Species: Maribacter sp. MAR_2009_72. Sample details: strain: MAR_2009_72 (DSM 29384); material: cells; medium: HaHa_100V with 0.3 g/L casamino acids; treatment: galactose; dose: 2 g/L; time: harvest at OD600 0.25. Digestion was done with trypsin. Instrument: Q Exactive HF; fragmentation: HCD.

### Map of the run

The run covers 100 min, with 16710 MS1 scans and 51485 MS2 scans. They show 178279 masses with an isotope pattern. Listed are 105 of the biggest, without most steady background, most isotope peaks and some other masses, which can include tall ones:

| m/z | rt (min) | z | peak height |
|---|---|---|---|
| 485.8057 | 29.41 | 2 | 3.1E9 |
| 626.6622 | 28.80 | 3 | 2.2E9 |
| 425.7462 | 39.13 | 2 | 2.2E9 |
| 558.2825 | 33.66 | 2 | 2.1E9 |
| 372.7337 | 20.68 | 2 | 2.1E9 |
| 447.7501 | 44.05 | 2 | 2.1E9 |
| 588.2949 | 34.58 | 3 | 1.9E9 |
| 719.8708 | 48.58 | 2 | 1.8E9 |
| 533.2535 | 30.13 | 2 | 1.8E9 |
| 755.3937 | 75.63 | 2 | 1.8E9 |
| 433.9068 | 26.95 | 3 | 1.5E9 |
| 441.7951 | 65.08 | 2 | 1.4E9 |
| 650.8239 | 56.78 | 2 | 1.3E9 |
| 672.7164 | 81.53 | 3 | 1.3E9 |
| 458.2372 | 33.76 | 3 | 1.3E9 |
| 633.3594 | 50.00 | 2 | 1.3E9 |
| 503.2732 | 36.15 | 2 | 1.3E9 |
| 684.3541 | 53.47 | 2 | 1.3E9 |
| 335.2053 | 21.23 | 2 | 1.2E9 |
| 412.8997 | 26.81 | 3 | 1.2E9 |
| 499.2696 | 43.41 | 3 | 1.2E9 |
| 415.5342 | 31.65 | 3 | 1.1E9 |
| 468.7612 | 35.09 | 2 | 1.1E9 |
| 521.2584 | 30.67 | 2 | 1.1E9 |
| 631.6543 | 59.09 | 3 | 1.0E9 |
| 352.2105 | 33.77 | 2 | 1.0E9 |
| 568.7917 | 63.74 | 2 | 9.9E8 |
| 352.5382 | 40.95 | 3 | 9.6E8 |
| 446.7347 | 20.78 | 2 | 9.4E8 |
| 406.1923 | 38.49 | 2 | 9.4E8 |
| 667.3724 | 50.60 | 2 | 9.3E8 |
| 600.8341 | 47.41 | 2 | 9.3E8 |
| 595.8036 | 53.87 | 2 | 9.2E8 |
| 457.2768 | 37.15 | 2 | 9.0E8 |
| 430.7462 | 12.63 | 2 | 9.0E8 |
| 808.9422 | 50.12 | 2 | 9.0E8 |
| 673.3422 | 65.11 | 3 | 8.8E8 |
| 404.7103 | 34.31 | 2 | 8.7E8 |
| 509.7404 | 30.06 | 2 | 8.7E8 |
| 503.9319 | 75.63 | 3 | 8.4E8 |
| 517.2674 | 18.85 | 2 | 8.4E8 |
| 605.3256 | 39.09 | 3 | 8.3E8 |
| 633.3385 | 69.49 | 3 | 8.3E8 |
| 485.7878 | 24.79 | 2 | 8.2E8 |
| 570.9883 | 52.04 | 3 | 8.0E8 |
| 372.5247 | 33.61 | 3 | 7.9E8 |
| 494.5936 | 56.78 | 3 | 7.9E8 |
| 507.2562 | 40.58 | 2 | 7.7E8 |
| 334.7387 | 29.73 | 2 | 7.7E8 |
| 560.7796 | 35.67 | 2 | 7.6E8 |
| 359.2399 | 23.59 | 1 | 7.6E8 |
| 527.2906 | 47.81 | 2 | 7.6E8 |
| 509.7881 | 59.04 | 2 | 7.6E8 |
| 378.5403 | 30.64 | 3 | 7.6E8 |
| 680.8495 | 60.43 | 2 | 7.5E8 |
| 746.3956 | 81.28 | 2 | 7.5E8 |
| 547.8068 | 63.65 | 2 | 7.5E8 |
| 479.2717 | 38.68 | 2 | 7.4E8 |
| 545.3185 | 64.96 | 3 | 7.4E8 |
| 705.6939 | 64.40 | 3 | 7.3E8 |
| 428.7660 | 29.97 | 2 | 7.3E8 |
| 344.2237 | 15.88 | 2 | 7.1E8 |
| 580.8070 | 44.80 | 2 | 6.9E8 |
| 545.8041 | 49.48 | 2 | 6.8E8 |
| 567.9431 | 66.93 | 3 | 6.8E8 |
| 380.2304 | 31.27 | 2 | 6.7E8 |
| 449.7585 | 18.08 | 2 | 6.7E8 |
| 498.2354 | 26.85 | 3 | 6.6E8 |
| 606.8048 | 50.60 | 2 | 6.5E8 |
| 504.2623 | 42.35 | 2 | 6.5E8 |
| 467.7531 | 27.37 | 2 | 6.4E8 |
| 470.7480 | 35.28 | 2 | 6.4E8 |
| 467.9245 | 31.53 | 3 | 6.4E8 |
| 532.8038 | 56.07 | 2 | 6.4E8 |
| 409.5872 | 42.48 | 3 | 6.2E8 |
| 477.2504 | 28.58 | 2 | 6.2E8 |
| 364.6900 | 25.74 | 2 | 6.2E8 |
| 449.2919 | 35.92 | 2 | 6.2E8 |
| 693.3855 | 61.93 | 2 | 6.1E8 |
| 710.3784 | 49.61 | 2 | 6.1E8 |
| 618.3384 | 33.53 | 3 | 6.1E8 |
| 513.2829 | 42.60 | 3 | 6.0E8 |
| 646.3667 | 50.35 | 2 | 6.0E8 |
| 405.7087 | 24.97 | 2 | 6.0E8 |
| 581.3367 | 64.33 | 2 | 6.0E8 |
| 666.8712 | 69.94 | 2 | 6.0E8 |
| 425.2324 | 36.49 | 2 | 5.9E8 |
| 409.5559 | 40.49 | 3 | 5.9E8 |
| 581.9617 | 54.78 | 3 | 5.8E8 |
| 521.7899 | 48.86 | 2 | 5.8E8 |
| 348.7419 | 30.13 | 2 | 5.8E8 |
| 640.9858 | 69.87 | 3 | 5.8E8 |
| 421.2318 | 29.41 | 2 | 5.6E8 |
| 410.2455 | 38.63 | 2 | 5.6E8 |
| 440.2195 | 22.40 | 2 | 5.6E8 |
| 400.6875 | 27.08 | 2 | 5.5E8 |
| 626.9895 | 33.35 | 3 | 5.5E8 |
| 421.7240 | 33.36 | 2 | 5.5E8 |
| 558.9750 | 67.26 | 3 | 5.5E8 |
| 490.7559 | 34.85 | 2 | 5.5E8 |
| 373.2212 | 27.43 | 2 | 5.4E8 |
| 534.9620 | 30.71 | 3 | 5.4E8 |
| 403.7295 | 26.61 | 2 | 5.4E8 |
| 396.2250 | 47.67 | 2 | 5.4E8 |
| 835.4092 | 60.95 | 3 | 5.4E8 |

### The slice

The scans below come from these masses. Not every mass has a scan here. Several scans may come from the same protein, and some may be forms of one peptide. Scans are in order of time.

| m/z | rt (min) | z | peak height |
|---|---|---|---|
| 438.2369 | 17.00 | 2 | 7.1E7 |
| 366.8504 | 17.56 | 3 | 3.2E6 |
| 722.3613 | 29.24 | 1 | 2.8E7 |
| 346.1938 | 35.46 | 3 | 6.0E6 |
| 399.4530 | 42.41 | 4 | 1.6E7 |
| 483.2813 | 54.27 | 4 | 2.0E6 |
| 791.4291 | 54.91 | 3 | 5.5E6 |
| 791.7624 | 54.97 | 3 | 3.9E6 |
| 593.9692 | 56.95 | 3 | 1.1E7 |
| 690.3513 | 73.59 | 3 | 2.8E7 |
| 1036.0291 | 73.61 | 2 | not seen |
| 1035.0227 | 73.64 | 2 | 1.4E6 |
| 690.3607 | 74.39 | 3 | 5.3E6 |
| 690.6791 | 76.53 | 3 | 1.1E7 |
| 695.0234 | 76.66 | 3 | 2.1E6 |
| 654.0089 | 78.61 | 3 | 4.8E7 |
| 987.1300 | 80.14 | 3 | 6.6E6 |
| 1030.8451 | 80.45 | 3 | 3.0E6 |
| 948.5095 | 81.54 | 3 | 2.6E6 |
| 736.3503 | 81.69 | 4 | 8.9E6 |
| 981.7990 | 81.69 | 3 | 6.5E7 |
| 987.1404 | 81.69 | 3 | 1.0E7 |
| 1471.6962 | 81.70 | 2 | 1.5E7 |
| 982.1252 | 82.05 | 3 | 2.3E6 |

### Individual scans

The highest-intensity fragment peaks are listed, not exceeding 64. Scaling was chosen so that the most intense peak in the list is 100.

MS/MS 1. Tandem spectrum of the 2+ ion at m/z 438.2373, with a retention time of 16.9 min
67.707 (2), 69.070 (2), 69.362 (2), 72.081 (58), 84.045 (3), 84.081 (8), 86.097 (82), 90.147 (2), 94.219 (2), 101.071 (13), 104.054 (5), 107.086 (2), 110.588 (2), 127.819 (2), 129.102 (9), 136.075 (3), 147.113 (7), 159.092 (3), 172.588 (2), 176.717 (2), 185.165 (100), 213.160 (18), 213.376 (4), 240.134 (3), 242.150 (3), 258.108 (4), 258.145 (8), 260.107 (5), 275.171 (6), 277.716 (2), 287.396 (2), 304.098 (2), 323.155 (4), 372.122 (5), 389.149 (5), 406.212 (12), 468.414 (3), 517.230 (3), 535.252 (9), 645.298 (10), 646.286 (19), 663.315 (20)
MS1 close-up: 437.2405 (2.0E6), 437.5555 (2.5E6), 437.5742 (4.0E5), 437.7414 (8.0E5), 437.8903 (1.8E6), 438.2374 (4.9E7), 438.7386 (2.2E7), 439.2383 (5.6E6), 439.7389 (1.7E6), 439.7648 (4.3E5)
Marked peaks: imm(V) at 72.081, imm(E-H2O) at 84.045, imm(K-NH3) at 84.081, imm(L/I) at 86.097, imm(Q) at 101.071, imm(M) at 104.054, y1-H2O at 129.102, y1 at 147.113, a2 at 185.165, b2 at 213.160, internal IQ at 242.150, internal QE at 258.108, y2-NH3 at 258.145, internal MQ at 260.107, y2 at 275.171, y5-H2O^2+ at 323.155, internal QEM at 389.149, y3 at 406.212, y4 at 535.252, y5-H2O at 645.298, y5-NH3 at 646.286, y5 at 663.315
First choice: VIQEMQK (almost certain)

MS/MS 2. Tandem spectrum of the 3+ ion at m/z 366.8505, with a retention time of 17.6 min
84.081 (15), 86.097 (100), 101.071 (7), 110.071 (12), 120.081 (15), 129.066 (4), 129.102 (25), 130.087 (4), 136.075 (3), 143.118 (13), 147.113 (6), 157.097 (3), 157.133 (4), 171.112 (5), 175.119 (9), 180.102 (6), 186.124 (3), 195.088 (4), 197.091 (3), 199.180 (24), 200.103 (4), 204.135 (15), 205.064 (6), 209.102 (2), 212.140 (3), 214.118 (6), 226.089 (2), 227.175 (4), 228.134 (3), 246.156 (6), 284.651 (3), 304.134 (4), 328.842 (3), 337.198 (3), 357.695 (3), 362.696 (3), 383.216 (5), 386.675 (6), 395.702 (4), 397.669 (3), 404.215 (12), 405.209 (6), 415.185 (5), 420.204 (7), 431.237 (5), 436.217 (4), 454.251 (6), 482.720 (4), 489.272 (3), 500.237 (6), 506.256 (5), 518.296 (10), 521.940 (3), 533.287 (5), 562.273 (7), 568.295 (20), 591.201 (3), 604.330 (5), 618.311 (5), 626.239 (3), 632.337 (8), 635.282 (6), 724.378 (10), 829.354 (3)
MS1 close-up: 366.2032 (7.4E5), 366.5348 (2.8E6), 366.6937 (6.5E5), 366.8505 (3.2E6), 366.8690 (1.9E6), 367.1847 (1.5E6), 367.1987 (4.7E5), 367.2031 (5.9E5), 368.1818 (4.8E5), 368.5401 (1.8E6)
Marked peaks: imm(K-NH3) at 84.081, imm(L/I) at 86.097, imm(Q) at 101.071, imm(H) at 110.071, a2 at 129.102, y1-NH3 at 130.087, y1 at 147.113, b2 at 157.097, y2-H2O at 186.124, y2 at 204.135, internal GIG at 228.134, y7^2+ at 386.675, y8^2+ at 415.185, y10^2+ at 500.237, y6 at 635.282
First choice: VGIGHGQMDGK (almost certain)

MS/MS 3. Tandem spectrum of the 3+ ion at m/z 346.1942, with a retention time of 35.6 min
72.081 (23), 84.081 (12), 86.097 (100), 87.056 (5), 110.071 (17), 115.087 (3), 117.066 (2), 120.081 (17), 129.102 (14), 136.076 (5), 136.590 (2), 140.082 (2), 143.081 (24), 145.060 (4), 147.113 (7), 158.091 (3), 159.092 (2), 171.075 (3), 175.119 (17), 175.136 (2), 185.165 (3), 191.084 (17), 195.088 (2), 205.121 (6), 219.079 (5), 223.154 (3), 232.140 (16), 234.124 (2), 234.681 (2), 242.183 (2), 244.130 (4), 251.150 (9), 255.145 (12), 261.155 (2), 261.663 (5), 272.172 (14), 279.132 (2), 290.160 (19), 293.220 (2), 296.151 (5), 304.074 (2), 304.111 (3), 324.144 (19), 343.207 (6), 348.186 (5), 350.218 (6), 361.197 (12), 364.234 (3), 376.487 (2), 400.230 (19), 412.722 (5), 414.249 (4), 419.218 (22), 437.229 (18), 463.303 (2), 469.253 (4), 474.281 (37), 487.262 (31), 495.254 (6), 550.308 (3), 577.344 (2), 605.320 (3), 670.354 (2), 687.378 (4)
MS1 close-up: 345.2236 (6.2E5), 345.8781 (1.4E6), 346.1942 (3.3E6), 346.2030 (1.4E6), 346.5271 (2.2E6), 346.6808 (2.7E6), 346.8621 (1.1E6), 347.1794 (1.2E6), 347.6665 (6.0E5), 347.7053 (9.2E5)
Marked peaks: imm(L/I) at 86.097, imm(H) at 110.071, internal SG-CO at 117.066, y2^2+ at 136.590, internal SG at 145.060, y1-NH3 at 158.091, imm(W) at 159.092, y1 at 175.119, y2-NH3 at 255.145, y2 at 272.172, a2 at 296.151, b2 at 324.144, y3 at 343.207, y4 at 400.230, b3-H2O at 419.218, b3 at 437.229, y5-H2O at 469.253, y5 at 487.262, b4 at 550.308
First choice: HWLISGAPR (almost certain)

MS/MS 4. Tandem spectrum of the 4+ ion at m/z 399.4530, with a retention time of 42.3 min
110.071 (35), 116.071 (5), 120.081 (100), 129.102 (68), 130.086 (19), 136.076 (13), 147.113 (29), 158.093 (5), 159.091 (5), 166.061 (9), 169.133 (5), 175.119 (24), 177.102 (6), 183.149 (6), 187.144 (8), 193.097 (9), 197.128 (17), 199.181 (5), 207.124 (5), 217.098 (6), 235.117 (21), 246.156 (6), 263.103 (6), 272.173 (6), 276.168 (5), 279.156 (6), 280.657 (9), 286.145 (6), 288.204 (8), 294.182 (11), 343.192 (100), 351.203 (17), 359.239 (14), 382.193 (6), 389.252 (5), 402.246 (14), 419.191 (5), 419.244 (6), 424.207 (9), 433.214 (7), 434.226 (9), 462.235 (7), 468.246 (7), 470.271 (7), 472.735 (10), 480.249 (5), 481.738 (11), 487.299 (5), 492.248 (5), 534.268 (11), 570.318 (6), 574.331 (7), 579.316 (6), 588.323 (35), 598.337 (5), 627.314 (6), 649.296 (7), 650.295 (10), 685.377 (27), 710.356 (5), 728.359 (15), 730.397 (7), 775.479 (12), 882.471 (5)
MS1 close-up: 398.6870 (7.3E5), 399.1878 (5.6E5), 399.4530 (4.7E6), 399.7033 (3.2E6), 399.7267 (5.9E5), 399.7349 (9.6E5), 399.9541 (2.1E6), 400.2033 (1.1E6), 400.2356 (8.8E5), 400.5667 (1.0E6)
Marked peaks: imm(H) at 110.071, imm(F) at 120.081, y1-H2O at 129.102, y1-NH3 at 130.086, y1 at 147.113, y2-H2O at 276.168, y2 at 294.182, y3 at 351.203, y7-H2O^2+ at 424.207, y7^2+ at 433.214, b7^2+ at 434.226, y4-H2O at 462.235, y8-H2O^2+ at 472.735, y4 at 480.249, y8^2+ at 481.738, y5 at 627.314, y6-H2O at 710.356, y6 at 728.359
First choice: IKDFEPHTFEGFK (almost certain)

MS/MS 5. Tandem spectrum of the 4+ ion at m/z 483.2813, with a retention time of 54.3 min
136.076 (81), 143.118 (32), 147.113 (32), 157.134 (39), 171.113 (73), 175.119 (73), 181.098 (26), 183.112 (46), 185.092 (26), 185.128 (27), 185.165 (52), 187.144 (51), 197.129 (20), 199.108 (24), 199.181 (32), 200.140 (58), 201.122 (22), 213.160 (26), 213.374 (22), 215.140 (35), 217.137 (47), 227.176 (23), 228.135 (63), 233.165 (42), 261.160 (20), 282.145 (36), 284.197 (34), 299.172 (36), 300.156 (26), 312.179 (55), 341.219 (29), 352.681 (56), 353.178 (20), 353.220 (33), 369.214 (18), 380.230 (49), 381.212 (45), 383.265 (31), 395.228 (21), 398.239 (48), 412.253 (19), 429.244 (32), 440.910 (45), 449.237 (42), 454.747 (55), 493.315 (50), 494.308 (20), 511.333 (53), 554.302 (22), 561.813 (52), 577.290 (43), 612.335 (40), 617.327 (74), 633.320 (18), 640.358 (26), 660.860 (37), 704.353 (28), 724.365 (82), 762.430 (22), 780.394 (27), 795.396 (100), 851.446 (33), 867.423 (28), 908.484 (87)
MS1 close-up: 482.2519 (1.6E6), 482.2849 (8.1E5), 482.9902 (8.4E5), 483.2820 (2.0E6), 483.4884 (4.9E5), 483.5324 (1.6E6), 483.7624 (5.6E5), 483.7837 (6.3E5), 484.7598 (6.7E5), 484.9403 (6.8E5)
Marked peaks: internal VA-CO at 143.118, internal LA-CO at 157.134, internal VA at 171.113, y1 at 175.119, internal PT-H2O at 181.098, internal LA at 185.128, internal VL-CO at 185.165, internal TI-CO at 187.144, internal VP at 197.129, internal PT at 199.108, internal IL-CO at 199.181, a2 at 200.140, internal VL at 213.160, internal TI at 215.140, internal IL at 227.176, b2 at 228.135, b3-NH3 at 282.145, internal AVL at 284.197, b3 at 299.172, internal PTT at 300.156, y2 at 312.179, b4-H2O at 380.230, b4-NH3 at 381.212, internal VAVL at 383.265, b4 at 398.239, y11^3+ at 440.910, y3 at 449.237, y7^2+ at 454.747, b5-H2O at 493.315, y9^2+ at 561.813, y4 at 577.290, y10^2+ at 612.335, y11^2+ at 660.860, y5 at 724.365, y6 at 795.396, y7 at 908.484
First choice: QVAVLVPTTILAFQHHR (almost certain)

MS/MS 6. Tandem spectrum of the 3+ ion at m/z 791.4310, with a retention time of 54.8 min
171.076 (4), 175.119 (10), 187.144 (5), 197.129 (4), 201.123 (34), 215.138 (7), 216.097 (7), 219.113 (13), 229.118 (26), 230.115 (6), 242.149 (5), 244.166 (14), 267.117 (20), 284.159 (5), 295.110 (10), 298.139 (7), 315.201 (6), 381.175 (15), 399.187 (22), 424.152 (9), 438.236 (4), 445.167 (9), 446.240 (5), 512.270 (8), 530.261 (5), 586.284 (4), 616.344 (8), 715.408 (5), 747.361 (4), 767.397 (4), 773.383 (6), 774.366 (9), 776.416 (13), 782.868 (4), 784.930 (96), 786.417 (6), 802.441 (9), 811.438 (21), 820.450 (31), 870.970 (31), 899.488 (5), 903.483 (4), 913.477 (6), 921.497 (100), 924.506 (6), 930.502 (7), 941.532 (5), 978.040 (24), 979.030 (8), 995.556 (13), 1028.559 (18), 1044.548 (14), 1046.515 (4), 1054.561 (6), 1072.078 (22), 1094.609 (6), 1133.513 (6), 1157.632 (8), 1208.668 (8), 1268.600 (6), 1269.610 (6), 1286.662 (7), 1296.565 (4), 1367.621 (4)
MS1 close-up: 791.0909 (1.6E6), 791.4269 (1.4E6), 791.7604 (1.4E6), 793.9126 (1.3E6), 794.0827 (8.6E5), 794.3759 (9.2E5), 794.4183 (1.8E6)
Marked peaks: y1 at 175.119, internal TI-CO at 187.144, internal TI-H2O at 197.129, a2 at 201.123, internal TI at 215.138, internal SQ at 216.097, b2 at 229.118, b3-H2O at 298.139, b4-H2O at 399.187, b5-H2O at 512.270, y13-NH3^2+ at 776.416, y13^2+ at 784.930, y14-H2O^2+ at 811.438, y14^2+ at 820.450, y15^2+ at 870.970, y16^2+ at 921.497, y8 at 941.532, y17^2+ at 978.040, y18^2+ at 1028.559, y19^2+ at 1072.078
First choice: DLSTITTAPPNRYPIESQVIR via the M+1 peak (highly likely)

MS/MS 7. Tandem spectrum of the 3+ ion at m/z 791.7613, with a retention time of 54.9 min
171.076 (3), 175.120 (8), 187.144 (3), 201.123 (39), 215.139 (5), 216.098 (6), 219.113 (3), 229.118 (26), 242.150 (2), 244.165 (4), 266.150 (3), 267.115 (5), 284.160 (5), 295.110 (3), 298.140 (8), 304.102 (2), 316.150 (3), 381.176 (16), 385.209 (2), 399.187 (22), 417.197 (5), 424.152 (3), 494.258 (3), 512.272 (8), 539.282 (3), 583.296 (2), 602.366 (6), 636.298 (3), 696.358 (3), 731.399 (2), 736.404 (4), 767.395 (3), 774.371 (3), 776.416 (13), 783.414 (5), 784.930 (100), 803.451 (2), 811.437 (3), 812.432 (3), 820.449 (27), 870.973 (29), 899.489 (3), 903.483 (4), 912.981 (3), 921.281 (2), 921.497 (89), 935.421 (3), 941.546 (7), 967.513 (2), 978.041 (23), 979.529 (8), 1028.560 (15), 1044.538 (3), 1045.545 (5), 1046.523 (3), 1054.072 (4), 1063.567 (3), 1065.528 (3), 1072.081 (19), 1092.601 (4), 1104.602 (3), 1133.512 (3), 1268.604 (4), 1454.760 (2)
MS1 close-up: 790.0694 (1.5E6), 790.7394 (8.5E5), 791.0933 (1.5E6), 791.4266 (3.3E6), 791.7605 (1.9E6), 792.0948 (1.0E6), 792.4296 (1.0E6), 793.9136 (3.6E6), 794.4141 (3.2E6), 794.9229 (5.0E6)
Marked peaks: y1 at 175.120, internal TI-CO at 187.144, a2 at 201.123, internal TI at 215.139, internal SQ at 216.098, b2 at 229.118, internal APP at 266.150, b3-H2O at 298.140, b3 at 316.150, b4-H2O at 399.187, b4 at 417.197, b5-H2O at 512.272, y5 at 602.366, y6 at 731.399, y12^2+ at 736.404, y13-NH3^2+ at 776.416, y13^2+ at 784.930, y14-H2O^2+ at 811.437, b15-NH3^2+ at 812.432, y14^2+ at 820.449, y15^2+ at 870.973, y16-NH3^2+ at 912.981, y16^2+ at 921.497, y8 at 941.546, y17^2+ at 978.041, y18^2+ at 1028.560, y19-NH3^2+ at 1063.567, y19^2+ at 1072.081, y9 at 1104.602, y12-NH3 at 1454.760
First choice: DLSTITTAPPNRYPIESQVIR via the M+2 peak (almost certain)

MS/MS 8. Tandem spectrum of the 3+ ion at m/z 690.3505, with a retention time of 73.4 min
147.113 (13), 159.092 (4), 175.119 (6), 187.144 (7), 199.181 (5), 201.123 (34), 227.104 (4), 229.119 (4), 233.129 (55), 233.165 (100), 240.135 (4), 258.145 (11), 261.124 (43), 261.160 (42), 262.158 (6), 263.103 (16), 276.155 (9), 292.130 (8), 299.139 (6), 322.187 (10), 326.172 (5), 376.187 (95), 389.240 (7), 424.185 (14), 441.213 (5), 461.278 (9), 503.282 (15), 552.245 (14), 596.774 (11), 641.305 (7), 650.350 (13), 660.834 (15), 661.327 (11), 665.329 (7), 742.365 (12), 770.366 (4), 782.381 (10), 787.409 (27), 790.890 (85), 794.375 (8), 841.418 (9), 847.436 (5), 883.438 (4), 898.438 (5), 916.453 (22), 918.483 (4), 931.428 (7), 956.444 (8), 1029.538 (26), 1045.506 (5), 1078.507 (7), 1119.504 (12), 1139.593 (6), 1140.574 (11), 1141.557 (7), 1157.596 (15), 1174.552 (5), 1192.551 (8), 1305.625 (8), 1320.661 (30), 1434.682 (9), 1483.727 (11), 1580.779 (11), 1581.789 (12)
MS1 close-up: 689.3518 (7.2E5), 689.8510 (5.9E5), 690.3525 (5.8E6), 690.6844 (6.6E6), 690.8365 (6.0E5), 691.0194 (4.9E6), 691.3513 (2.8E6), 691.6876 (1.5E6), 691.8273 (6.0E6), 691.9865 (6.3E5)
Marked peaks: y1 at 147.113, internal DI-CO at 201.123, internal DI at 229.119, internal PY-CO at 233.129, a2 at 233.165, y2-H2O at 258.145, internal PY at 261.124, b2 at 261.160, internal FD at 263.103, y2 at 276.155, internal YQ at 292.130, internal DIP at 326.172, b3 at 376.187, y3 at 389.240, internal PYY at 424.185, y4 at 503.282, internal PYYQ at 552.245, y5 at 650.350, y10^2+ at 660.834, internal PYYQL at 665.329, y11^2+ at 742.365, y12-NH3^2+ at 782.381, y6 at 787.409, y12^2+ at 790.890, internal PYYQLE at 794.375, y13^2+ at 847.436, y7-H2O at 898.438, y7 at 916.453, y8 at 1029.538, y9-H2O at 1139.593, y9-NH3 at 1140.574, y9 at 1157.596, y10 at 1320.661, y11 at 1483.727, y12 at 1580.779, y12 M+1 at 1581.789
First choice: LFDIPYYQLEHFNLEK (almost certain)

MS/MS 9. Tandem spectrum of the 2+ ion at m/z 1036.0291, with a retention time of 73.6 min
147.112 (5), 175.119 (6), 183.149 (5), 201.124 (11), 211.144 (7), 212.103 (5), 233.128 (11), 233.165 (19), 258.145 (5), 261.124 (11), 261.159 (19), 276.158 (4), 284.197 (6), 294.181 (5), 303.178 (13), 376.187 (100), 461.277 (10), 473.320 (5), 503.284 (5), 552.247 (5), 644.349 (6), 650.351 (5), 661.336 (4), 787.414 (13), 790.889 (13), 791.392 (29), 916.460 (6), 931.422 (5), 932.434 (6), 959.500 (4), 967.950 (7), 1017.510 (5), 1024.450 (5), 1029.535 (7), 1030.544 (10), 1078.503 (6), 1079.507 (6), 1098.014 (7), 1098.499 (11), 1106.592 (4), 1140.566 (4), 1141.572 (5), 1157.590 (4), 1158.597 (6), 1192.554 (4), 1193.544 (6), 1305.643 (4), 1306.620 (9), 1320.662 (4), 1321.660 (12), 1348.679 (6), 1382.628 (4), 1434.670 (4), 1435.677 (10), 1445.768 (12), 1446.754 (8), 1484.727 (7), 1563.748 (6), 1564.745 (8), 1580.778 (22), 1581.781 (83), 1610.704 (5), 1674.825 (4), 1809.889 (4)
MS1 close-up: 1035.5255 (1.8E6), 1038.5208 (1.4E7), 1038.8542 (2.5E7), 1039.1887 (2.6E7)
Marked peaks: y1 at 147.112, a2 at 233.165, y2-H2O at 258.145, b2 at 261.159, y2 at 276.158, b3 at 376.187, y4 at 503.284, internal PYYQ at 552.247, y5 at 650.351, y6 at 787.414, y12^2+ at 790.889, y12^2+ M+1 at 791.392, y7 at 916.460, y8 at 1029.535, y8 M+1 at 1030.544, y9-NH3 at 1140.566, y9-NH3 M+1 at 1141.572, y9 at 1157.590, y9 M+1 at 1158.597, y10 at 1320.662, y10 M+1 at 1321.660, y12-NH3 at 1563.748, y12-NH3 M+1 at 1564.745, y12 at 1580.778, y12 M+1 at 1581.781
First choice: LFDIPYYQLEHFNLEK via the M+2 peak (almost certain)

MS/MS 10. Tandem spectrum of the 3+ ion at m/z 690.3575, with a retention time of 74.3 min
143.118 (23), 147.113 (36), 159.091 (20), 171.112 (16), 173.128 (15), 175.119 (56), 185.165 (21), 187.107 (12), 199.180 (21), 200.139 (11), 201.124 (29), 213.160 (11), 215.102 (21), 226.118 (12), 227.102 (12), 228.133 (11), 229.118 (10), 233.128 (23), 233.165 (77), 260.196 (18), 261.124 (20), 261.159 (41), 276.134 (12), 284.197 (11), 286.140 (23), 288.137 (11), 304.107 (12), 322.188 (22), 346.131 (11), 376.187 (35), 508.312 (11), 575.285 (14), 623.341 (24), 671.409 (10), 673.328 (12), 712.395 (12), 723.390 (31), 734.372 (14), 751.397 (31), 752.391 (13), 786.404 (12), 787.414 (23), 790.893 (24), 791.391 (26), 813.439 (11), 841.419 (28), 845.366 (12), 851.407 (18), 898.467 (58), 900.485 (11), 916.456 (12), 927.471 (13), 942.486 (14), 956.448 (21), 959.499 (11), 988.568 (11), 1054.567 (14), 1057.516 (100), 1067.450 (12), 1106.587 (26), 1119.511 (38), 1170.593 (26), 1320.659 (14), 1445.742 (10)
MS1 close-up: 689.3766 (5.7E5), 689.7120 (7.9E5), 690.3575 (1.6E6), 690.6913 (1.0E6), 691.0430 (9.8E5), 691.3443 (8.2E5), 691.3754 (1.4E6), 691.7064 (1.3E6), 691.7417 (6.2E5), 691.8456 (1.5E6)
Marked peaks: y1 at 147.113, a2 at 185.165, b2 at 213.160, y2 at 260.196, internal DIF at 376.187, y4 at 508.312, y5 at 623.341, b6 at 712.395, y6-NH3 at 734.372, y6 at 751.397, b7 at 813.439, y7 at 898.467, b8 at 942.486, b9 at 1057.516, b10 at 1170.593, b12 at 1445.742
First choice: VLDRDITEDIFQDTFIK via the M+1 peak (highly likely)

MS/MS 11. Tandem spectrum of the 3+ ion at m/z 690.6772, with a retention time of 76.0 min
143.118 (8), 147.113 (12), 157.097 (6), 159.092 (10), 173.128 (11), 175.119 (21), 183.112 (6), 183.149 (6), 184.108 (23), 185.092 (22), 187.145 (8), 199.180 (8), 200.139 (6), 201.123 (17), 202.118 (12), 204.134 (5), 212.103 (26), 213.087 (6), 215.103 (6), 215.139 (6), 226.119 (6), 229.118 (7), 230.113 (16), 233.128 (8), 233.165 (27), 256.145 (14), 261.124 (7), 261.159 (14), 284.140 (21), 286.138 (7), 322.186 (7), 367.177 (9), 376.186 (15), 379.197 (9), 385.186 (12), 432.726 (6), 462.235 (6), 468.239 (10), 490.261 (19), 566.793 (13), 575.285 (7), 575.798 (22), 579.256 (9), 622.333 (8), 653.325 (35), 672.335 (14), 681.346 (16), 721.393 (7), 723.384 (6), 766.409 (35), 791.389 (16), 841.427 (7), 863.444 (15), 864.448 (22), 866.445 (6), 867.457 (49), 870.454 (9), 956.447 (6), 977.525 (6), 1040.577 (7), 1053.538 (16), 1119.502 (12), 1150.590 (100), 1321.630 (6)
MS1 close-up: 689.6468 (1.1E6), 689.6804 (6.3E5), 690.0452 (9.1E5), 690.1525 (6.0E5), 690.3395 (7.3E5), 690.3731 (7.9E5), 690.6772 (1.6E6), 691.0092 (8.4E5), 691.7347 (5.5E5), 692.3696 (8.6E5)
Marked peaks: y1 at 147.113, a2 at 233.165, b2 at 261.159, b3 at 376.186, y12^2+ at 791.389, y10 at 1321.630
First choice: LFDIPYYQLEHFN(deam)LEK (less likely); else LFDIPYYQ(deam)LEHFNLEK (less likely)

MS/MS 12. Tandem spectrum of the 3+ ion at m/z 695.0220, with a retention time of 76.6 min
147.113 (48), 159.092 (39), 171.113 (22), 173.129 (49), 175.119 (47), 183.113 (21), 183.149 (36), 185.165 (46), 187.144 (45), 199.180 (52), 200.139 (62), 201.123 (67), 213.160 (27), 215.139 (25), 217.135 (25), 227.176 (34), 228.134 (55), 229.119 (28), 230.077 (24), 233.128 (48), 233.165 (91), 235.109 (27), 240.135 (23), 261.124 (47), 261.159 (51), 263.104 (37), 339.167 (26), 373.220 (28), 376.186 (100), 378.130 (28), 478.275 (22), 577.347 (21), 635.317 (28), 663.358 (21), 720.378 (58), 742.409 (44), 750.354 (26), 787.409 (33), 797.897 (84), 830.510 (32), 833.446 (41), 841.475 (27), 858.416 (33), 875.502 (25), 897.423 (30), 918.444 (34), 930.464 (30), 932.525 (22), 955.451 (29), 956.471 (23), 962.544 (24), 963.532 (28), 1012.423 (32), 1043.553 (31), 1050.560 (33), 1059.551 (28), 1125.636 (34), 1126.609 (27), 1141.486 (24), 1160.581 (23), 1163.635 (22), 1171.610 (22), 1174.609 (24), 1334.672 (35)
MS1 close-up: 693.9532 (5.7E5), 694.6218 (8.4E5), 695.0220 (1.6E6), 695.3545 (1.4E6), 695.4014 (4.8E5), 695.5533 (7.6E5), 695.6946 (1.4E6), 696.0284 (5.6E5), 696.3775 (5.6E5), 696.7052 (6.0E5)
Compared with scan 8, this peptide measures about 14.01 Da heavier. The peaks in common include scan 8's b2, b3, y1 and y6. Moved by the same mass, divided by the ion's charge: scan 8's y7 to 930.464, y8 to 1043.553, y9 to 1171.610, y10 to 1334.672, y12^2+ to 797.897.
Marked peaks: y1 at 147.113, a2 at 233.165, b2 at 261.159, b3 at 376.186, y6 at 787.409, y12^2+ at 797.897, y7 at 930.464, y8 at 1043.553, y9 at 1171.610, y10 at 1334.672
First choice: LFDIPYYQLE(me)HFNLEK (highly likely)

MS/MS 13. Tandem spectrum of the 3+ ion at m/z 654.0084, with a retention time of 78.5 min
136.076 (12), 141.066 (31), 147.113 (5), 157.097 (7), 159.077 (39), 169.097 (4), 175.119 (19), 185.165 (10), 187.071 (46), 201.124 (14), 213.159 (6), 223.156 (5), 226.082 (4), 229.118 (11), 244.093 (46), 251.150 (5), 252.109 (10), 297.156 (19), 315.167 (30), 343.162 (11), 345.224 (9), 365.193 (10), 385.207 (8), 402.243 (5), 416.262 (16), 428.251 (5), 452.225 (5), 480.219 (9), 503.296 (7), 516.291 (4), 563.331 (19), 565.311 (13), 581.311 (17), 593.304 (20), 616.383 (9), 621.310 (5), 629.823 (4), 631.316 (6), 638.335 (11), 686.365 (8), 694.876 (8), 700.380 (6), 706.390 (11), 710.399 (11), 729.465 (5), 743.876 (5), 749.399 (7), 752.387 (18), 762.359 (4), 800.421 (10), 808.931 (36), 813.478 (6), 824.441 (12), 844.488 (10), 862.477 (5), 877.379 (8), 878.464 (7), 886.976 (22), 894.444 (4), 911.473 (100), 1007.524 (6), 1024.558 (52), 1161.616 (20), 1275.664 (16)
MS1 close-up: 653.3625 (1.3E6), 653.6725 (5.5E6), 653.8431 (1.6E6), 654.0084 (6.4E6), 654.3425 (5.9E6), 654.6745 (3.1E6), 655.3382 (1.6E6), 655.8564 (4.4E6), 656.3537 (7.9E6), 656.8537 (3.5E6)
Marked peaks: internal GV at 157.097, a2 at 159.077, y1 at 175.119, internal VL-CO at 185.165, b2 at 187.071, internal IS at 201.124, internal VL at 213.159, internal HI-CO at 223.156, b3-H2O at 226.082, internal LD at 229.118, b3 at 244.093, internal HI at 251.150, internal NH at 252.109, a4 at 315.167, b4 at 343.162, y3 at 345.224, internal INH at 365.193, internal GVLD at 385.207, y4 at 416.262, internal NHIS at 452.225, internal DINH at 480.219, y5 at 563.331, y10^2+ at 581.311, y11-NH3^2+ at 629.823, y11^2+ at 638.335, y12-NH3^2+ at 686.365, y12^2+ at 694.876, y6 at 710.399, y13-NH3^2+ at 743.876, y13^2+ at 752.387, y14-NH3^2+ at 800.421, y14^2+ at 808.931, y7 at 824.441, y16-NH3^2+ at 878.464, y16^2+ at 886.976, y8-NH3 at 894.444, y8 at 911.473, y9-NH3 at 1007.524, y9 at 1024.558, y10 at 1161.616, y11 at 1275.664
First choice: GEGVLDINHISNFFAGIR via the M+1 peak (almost certain)

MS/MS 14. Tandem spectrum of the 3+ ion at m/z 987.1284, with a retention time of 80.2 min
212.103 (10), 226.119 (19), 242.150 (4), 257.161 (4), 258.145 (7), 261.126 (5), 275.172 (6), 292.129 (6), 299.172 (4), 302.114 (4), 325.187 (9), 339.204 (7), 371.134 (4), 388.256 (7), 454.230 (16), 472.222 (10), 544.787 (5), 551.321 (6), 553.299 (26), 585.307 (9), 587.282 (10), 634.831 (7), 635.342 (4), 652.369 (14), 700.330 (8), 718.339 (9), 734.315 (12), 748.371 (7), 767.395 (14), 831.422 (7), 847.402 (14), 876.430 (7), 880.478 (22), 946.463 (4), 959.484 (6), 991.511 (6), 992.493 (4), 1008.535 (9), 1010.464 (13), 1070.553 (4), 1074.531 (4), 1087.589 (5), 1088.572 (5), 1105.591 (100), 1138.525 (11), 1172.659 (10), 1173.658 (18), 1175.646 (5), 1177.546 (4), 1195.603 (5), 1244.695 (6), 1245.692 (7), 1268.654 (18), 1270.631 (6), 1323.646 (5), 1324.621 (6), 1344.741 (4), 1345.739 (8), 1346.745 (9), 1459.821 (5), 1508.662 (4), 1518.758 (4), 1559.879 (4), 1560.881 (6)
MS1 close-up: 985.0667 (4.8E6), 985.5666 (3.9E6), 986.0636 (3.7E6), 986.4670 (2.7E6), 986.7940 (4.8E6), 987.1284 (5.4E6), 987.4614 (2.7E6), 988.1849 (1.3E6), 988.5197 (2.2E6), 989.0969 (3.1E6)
Marked peaks: internal PN at 212.103, internal PQ at 226.119, internal QL at 242.150, y2-H2O at 257.161, y2-NH3 at 258.145, internal LM(ox) at 261.126, y2 at 275.172, internal YQ at 292.129, internal WD at 302.114, internal PNL at 325.187, internal PQL at 339.204, y3 at 388.256, internal PQLD at 454.230, internal PNLM(ox) at 472.222, y9-NH3^2+ at 544.787, y4 at 551.321, y9^2+ at 553.299, internal PNLM(ox)L at 585.307, b5 at 587.282, y10^2+ at 634.831, y5-NH3 at 635.342, y5 at 652.369, internal PQLDTY at 718.339, b6 at 734.315, internal PNLM(ox)LY at 748.371, y6 at 767.395, b7 at 847.402, y7 at 880.478, b8-CH4SO at 946.463, y8-NH3 at 991.511, y8 at 1008.535, b8 at 1010.464, b9-CH4SO at 1074.531, y9-H2O at 1087.589, y9-NH3 at 1088.572, y9 at 1105.591, b9 at 1138.525, y18-NH3^2+ at 1177.546, y10 at 1268.654, b12-H2O at 1508.662, y12 at 1518.758
First choice: FDPNLM(ox)LYQWDSYYPQLDTYLQK via the M+2 peak (almost certain)

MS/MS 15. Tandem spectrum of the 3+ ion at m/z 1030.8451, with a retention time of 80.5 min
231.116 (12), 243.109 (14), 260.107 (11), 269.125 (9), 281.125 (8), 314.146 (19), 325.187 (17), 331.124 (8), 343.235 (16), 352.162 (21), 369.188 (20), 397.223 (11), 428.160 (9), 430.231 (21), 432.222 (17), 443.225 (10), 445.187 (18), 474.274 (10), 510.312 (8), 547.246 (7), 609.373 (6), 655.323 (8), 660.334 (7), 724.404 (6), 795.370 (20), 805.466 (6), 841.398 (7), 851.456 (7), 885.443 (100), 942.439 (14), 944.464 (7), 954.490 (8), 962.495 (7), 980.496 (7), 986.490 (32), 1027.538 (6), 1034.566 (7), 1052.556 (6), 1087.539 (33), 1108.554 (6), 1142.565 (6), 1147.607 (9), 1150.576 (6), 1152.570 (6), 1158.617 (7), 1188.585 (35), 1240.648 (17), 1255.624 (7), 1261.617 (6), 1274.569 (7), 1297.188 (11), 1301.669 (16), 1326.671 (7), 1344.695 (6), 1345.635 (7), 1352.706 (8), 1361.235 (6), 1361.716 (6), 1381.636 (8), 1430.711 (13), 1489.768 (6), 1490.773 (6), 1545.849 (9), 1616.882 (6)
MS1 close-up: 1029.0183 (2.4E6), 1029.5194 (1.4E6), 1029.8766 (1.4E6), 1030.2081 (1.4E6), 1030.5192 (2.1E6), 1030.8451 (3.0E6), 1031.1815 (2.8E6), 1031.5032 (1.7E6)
Marked peaks: b3 at 243.109, b4 at 314.146, internal PIW at 397.223, b5-NH3 at 428.160, y3 at 432.222, y7^2+ at 443.225, b5 at 445.187, y4 at 547.246, internal PIWIV at 609.373, b7 at 655.323, y5 at 660.334, internal PIWIVD at 724.404, b8 at 841.398, y7 at 885.443, b9 at 954.490, y8 at 986.490, y9 at 1087.539, b11-H2O at 1150.576, y10 at 1188.585, y11 at 1301.669, y12 at 1430.711
First choice: GGQAMPIWIVDLNTYELTTTPQLDQER via the M+1 peak (more likely than not); else GGQAMPIWIVDLN(deam)TYELTTTPQLDQER (less likely)

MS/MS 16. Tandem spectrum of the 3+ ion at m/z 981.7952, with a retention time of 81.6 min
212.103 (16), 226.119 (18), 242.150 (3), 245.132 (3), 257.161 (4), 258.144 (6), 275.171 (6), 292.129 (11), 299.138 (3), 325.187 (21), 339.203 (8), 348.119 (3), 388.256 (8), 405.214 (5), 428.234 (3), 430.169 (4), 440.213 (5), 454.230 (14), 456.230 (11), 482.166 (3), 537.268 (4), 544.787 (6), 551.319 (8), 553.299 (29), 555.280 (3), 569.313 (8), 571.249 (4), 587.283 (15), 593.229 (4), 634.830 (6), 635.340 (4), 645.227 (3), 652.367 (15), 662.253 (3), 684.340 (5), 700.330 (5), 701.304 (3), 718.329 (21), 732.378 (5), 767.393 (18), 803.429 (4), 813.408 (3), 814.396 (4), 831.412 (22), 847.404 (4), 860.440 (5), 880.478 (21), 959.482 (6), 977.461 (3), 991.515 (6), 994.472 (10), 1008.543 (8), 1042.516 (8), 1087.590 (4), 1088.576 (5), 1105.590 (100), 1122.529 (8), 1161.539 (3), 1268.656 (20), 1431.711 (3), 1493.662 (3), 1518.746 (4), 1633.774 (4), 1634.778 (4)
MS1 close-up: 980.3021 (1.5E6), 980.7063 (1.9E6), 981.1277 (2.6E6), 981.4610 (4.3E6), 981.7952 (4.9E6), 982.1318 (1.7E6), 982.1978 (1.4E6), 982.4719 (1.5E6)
Marked peaks: internal PN at 212.103, internal PQ at 226.119, internal QL at 242.150, internal LM at 245.132, y2-H2O at 257.161, y2-NH3 at 258.144, y2 at 275.171, internal YQ at 292.129, internal PNL at 325.187, internal PQL at 339.203, y3 at 388.256, internal LYQ at 405.214, internal QWD at 430.169, internal DPNL at 440.213, internal PQLD at 454.230, internal PNLM at 456.230, y9-NH3^2+ at 544.787, y4 at 551.319, y9^2+ at 553.299, internal PQLDT at 555.280, internal PNLML at 569.313, b5 at 587.283, y10^2+ at 634.830, y5-NH3 at 635.340, y5 at 652.367, b6 at 718.329, internal PNLMLY at 732.378, y6 at 767.393, b7 at 831.412, y7 at 880.478, y8-NH3 at 991.515, b8 at 994.472, y8 at 1008.543, y9 at 1105.590, b9 at 1122.529, y10 at 1268.656, y11 at 1431.711, y12 at 1518.746, y13 at 1633.774, y13 M+1 at 1634.778
First choice: FDPNLMLYQWDSYYPQLDTYLQK via the M+2 peak (almost certain)

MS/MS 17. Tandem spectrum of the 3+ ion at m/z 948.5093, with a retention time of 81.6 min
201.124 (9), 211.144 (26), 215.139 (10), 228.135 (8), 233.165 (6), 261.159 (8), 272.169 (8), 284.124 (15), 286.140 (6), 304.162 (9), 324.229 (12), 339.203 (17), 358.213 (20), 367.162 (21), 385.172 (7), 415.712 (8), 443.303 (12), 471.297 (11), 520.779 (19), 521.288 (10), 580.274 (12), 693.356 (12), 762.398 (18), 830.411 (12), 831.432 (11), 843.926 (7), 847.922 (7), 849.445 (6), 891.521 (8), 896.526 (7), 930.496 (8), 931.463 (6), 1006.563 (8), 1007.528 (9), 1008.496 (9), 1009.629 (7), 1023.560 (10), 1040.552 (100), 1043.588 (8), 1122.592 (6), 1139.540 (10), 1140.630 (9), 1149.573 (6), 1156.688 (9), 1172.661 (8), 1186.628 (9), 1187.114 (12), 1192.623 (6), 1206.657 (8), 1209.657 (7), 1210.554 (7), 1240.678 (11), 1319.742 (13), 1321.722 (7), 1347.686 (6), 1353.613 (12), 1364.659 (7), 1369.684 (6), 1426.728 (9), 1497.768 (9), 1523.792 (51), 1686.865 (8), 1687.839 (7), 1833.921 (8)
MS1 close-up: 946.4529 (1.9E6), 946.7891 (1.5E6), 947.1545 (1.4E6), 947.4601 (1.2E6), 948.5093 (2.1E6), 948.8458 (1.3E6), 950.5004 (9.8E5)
Marked peaks: internal SI at 201.124, b2 at 211.144, internal LF-CO at 233.165, internal LF at 261.159, internal PGE at 284.124, y2 at 304.162, b3 at 324.229, internal PLQ at 339.203, internal PLF at 358.213, internal PGET at 385.172, y6^2+ at 415.712, a4 at 443.303, b4 at 471.297, y8^2+ at 520.779, y4 at 580.274, y5 at 693.356, y13^2+ at 762.398, y6 at 830.411, y14^2+ at 843.926, b8 at 896.526, y8 at 1040.552, y9-NH3 at 1122.592, b10 at 1156.688, y20^2+ at 1186.628, y10 at 1240.678, b11 at 1319.742, y12 at 1426.728, y13 at 1523.792, y14 at 1686.865, y15 at 1833.921
First choice: LPLFPLQSIFYPGETVPLHIFEER via the M+1 peak (almost certain)

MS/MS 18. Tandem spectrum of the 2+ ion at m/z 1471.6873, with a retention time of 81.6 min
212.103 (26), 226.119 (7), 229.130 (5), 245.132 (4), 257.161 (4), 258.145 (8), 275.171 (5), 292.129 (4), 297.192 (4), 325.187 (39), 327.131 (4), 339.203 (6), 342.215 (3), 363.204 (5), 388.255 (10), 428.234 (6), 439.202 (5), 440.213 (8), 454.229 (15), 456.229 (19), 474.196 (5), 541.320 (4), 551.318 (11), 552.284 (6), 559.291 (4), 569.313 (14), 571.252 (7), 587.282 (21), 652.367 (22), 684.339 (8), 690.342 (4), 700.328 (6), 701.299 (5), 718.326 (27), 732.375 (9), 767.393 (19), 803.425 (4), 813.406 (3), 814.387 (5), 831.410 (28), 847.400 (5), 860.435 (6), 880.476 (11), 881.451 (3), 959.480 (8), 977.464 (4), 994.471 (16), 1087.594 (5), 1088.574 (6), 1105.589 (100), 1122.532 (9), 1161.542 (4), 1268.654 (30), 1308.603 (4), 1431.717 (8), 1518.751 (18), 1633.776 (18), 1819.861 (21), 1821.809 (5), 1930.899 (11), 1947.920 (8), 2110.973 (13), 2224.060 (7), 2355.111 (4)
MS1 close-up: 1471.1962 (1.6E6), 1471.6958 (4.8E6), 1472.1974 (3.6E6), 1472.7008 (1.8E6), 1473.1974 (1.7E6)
Marked peaks: internal PN at 212.103, internal PQ at 226.119, internal LM at 245.132, y2-H2O at 257.161, y2-NH3 at 258.145, y2 at 275.171, internal YQ at 292.129, internal PNL at 325.187, internal DPN at 327.131, internal PQL at 339.203, y3 at 388.255, internal DPNL at 440.213, internal PQLD at 454.229, internal PNLM at 456.229, b4 at 474.196, y4 at 551.318, a5 at 559.291, internal PNLML at 569.313, b5 at 587.282, y5 at 652.367, b6-NH3 at 701.299, b6 at 718.326, internal PNLMLY at 732.375, y6 at 767.393, b7-H2O at 813.406, b7-NH3 at 814.387, b7 at 831.410, y7 at 880.476, b8 at 994.471, y9-NH3 at 1088.574, y9 at 1105.589, b9 at 1122.532, y10 at 1268.654, b10 at 1308.603, y11 at 1431.717, y12 at 1518.751, y13 at 1633.776, y14 at 1819.861, y15-NH3 at 1930.899, y15 at 1947.920, y16 at 2110.973, y17 at 2224.060, y18 at 2355.111
First choice: FDPNLMLYQWDSYYPQLDTYLQK via the M+1 peak (almost certain)

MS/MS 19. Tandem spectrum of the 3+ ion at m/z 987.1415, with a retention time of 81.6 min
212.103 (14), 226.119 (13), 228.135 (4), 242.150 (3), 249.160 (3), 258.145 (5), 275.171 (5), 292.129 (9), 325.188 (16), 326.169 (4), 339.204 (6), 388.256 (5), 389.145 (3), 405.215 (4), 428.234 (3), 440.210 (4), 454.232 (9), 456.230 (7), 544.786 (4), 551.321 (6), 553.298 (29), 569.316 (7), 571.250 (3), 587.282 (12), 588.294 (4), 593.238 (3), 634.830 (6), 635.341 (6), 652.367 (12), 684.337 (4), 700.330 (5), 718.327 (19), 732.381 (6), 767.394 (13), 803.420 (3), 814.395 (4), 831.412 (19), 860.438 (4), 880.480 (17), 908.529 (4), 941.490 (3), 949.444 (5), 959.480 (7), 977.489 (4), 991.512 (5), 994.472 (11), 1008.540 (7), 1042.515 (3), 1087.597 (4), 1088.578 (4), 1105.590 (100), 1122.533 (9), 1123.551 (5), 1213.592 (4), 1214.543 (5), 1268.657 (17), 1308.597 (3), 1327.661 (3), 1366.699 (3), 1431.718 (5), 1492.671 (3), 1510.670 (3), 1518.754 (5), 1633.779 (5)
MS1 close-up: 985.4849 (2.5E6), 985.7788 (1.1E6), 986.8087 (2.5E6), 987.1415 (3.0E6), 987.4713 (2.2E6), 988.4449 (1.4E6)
Marked peaks: internal PN at 212.103, internal PQ at 226.119, internal NL at 228.135, internal QL at 242.150, y2-NH3 at 258.145, y2 at 275.171, internal YQ at 292.129, internal PNL at 325.188, internal PQL at 339.204, y3 at 388.256, internal LYQ at 405.215, internal PQLD at 454.232, internal PNLM at 456.230, y9-NH3^2+ at 544.786, y4 at 551.321, y9^2+ at 553.298, internal PNLML at 569.316, b5 at 587.282, y10^2+ at 634.830, y5-NH3 at 635.341, y5 at 652.367, b6 at 718.327, internal PNLMLY at 732.381, y6 at 767.394, b7 at 831.412, y7 at 880.480, y8-NH3 at 991.512, b8 at 994.472, y8 at 1008.540, y9 at 1105.590, b9 at 1122.533, y10 at 1268.657, y11 at 1431.718, y12 at 1518.754, y13 at 1633.779
First choice: FDPNLMLYQW(ox)DSYYPQLDTYLQK via the M+2 peak (highly likely)

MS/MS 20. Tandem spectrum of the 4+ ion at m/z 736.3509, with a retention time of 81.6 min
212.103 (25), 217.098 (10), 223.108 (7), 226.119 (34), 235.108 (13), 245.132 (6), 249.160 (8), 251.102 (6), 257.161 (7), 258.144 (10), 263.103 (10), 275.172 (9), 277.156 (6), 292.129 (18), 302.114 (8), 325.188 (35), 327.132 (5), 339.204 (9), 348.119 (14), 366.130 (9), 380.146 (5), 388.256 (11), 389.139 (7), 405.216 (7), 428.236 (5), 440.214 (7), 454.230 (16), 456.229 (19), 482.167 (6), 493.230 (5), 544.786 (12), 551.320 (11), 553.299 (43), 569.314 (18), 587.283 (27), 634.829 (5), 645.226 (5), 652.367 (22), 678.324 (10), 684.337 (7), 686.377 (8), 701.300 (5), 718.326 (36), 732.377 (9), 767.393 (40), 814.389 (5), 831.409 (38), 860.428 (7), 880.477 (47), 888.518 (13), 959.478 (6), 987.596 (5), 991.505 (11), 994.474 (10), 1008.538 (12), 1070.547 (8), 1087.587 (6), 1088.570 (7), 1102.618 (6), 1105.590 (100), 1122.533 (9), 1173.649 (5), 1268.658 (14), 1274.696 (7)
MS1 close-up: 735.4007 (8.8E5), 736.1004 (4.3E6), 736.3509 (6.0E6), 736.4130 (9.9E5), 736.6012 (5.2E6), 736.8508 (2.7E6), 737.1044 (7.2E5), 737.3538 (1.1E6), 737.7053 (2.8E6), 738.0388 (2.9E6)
Marked peaks: internal PN at 212.103, internal SY-CO at 223.108, internal PQ at 226.119, a2 at 235.108, internal LM at 245.132, internal LY-CO at 249.160, internal SY at 251.102, y2-H2O at 257.161, y2-NH3 at 258.144, b2 at 263.103, y2 at 275.172, internal LY at 277.156, internal YQ at 292.129, internal WD at 302.114, internal PNL at 325.188, internal YY at 327.132, internal PQL at 339.204, internal DSY-H2O at 348.119, internal DSY at 366.130, internal DTY at 380.146, y3 at 388.256, internal LYQ at 405.216, internal DPNL at 440.214, internal PQLD at 454.230, internal PNLM at 456.229, internal LDTY at 493.230, y9-NH3^2+ at 544.786, y4 at 551.320, y9^2+ at 553.299, internal PNLML at 569.314, b5 at 587.283, y10^2+ at 634.829, y5 at 652.367, b6-NH3 at 701.300, b6 at 718.326, internal PNLMLY at 732.377, y6 at 767.393, b7-NH3 at 814.389, b7 at 831.409, y7 at 880.477, y8-NH3 at 991.505, b8 at 994.474, y8 at 1008.538, y9-H2O at 1087.587, y9-NH3 at 1088.570, y9 at 1105.590, b9 at 1122.533, y10 at 1268.658
First choice: FDPNLMLYQWDSYYPQLDTYLQK via the M+1 peak (almost certain)

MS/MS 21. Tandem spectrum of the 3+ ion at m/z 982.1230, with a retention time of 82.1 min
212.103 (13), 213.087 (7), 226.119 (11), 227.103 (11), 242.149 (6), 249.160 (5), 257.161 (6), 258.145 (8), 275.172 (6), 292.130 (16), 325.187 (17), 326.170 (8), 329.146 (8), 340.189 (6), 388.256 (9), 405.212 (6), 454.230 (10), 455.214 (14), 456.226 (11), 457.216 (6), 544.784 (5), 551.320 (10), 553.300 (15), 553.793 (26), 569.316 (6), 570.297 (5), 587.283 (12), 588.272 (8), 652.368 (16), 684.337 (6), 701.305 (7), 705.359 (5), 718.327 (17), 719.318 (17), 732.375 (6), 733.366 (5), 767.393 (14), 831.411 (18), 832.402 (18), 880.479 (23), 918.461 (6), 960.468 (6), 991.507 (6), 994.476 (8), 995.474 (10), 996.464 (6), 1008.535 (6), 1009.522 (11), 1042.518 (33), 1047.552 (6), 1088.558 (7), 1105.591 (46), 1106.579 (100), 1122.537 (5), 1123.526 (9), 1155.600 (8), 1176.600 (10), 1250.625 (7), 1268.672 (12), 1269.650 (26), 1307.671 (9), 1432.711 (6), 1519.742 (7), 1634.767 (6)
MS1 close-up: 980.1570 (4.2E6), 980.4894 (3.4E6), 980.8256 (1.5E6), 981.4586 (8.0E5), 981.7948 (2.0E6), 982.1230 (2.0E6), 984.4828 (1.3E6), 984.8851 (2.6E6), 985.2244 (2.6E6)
Marked peaks: internal PN at 212.103, internal DP at 213.087, internal PQ(deam) at 227.103, internal LQ at 242.149, y2-H2O at 257.161, y2-NH3 at 258.145, y2 at 275.172, internal YQ at 292.130, internal PNL at 325.187, internal PQ(deam)L at 340.189, y3 at 388.256, internal LYQ at 405.212, internal PQ(deam)LD at 455.214, internal PNLM at 456.226, y9-H2O^2+ at 544.784, y4 at 551.320, y9^2+ at 553.793, internal PNLML at 569.316, b5 at 587.283, y5 at 652.368, b6-NH3 at 701.305, b6 at 718.327, internal PNLMLY at 732.375, y6 at 767.393, b7 at 831.411, y7 at 880.479, y8-H2O at 991.507, b8 at 994.476, b8 M+1 at 995.474, y8 at 1009.522, y9-H2O at 1088.558, y9 at 1106.579, b9 at 1122.537, y10 at 1269.650, y11 at 1432.711, y12 at 1519.742, y13 at 1634.767
First choice: FDPNLMLYQWDSYYPQ(deam)LDTYLQK via the M+2 peak (highly likely)

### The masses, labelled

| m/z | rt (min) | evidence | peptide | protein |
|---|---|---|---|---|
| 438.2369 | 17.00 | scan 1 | VIQEMQK | - |
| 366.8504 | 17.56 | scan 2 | VGIGHGQMDGK | mfd |
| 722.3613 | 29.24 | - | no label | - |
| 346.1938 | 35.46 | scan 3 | HWLISGAPR | - |
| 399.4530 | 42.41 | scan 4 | IKDFEPHTFEGFK | - |
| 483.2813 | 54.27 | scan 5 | QVAVLVPTTILAFQHHR | mfd |
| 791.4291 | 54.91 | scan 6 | DLSTITTAPPNRYPIESQVIR via the M+1 peak | mfd |
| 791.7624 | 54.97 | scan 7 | DLSTITTAPPNRYPIESQVIR via the M+2 peak | mfd |
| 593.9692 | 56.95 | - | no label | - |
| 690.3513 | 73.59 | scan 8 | LFDIPYYQLEHFNLEK | - |
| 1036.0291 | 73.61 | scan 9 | LFDIPYYQLEHFNLEK via the M+2 peak | - |
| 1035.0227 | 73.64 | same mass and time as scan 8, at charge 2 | LFDIPYYQLEHFNLEK | - |
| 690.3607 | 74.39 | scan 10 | VLDRDITEDIFQDTFIK via the M+1 peak | - |
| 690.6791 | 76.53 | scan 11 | LFDIPYYQLEHFN(deam)LEK (only a guess) | - |
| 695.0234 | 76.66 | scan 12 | LFDIPYYQLE(me)HFNLEK | - |
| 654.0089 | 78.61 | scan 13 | GEGVLDINHISNFFAGIR via the M+1 peak | - |
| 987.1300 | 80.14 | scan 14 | FDPNLM(ox)LYQWDSYYPQLDTYLQK via the M+2 peak | - |
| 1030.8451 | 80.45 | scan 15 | GGQAMPIWIVDLNTYELTTTPQLDQER via the M+1 peak (uncertain) | - |
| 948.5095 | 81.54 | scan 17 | LPLFPLQSIFYPGETVPLHIFEER via the M+1 peak | - |
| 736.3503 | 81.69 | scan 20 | FDPNLMLYQWDSYYPQLDTYLQK via the M+1 peak | - |
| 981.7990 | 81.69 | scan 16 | FDPNLMLYQWDSYYPQLDTYLQK via the M+2 peak | - |
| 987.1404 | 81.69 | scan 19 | FDPNLMLYQW(ox)DSYYPQLDTYLQK via the M+2 peak | - |
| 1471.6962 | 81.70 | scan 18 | FDPNLMLYQWDSYYPQLDTYLQK via the M+1 peak | - |
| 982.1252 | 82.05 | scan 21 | FDPNLMLYQWDSYYPQ(deam)LDTYLQK via the M+2 peak | - |

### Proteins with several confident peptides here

- Scans 2, 5, 6 and 7: 3 peptides of Transcription-repair-coupling factor (mfd, A0ABY0UV44, Maribacter dokdonensis). These scans cover residues 607-623, 728-748 and 794-804 of its 1122 residues.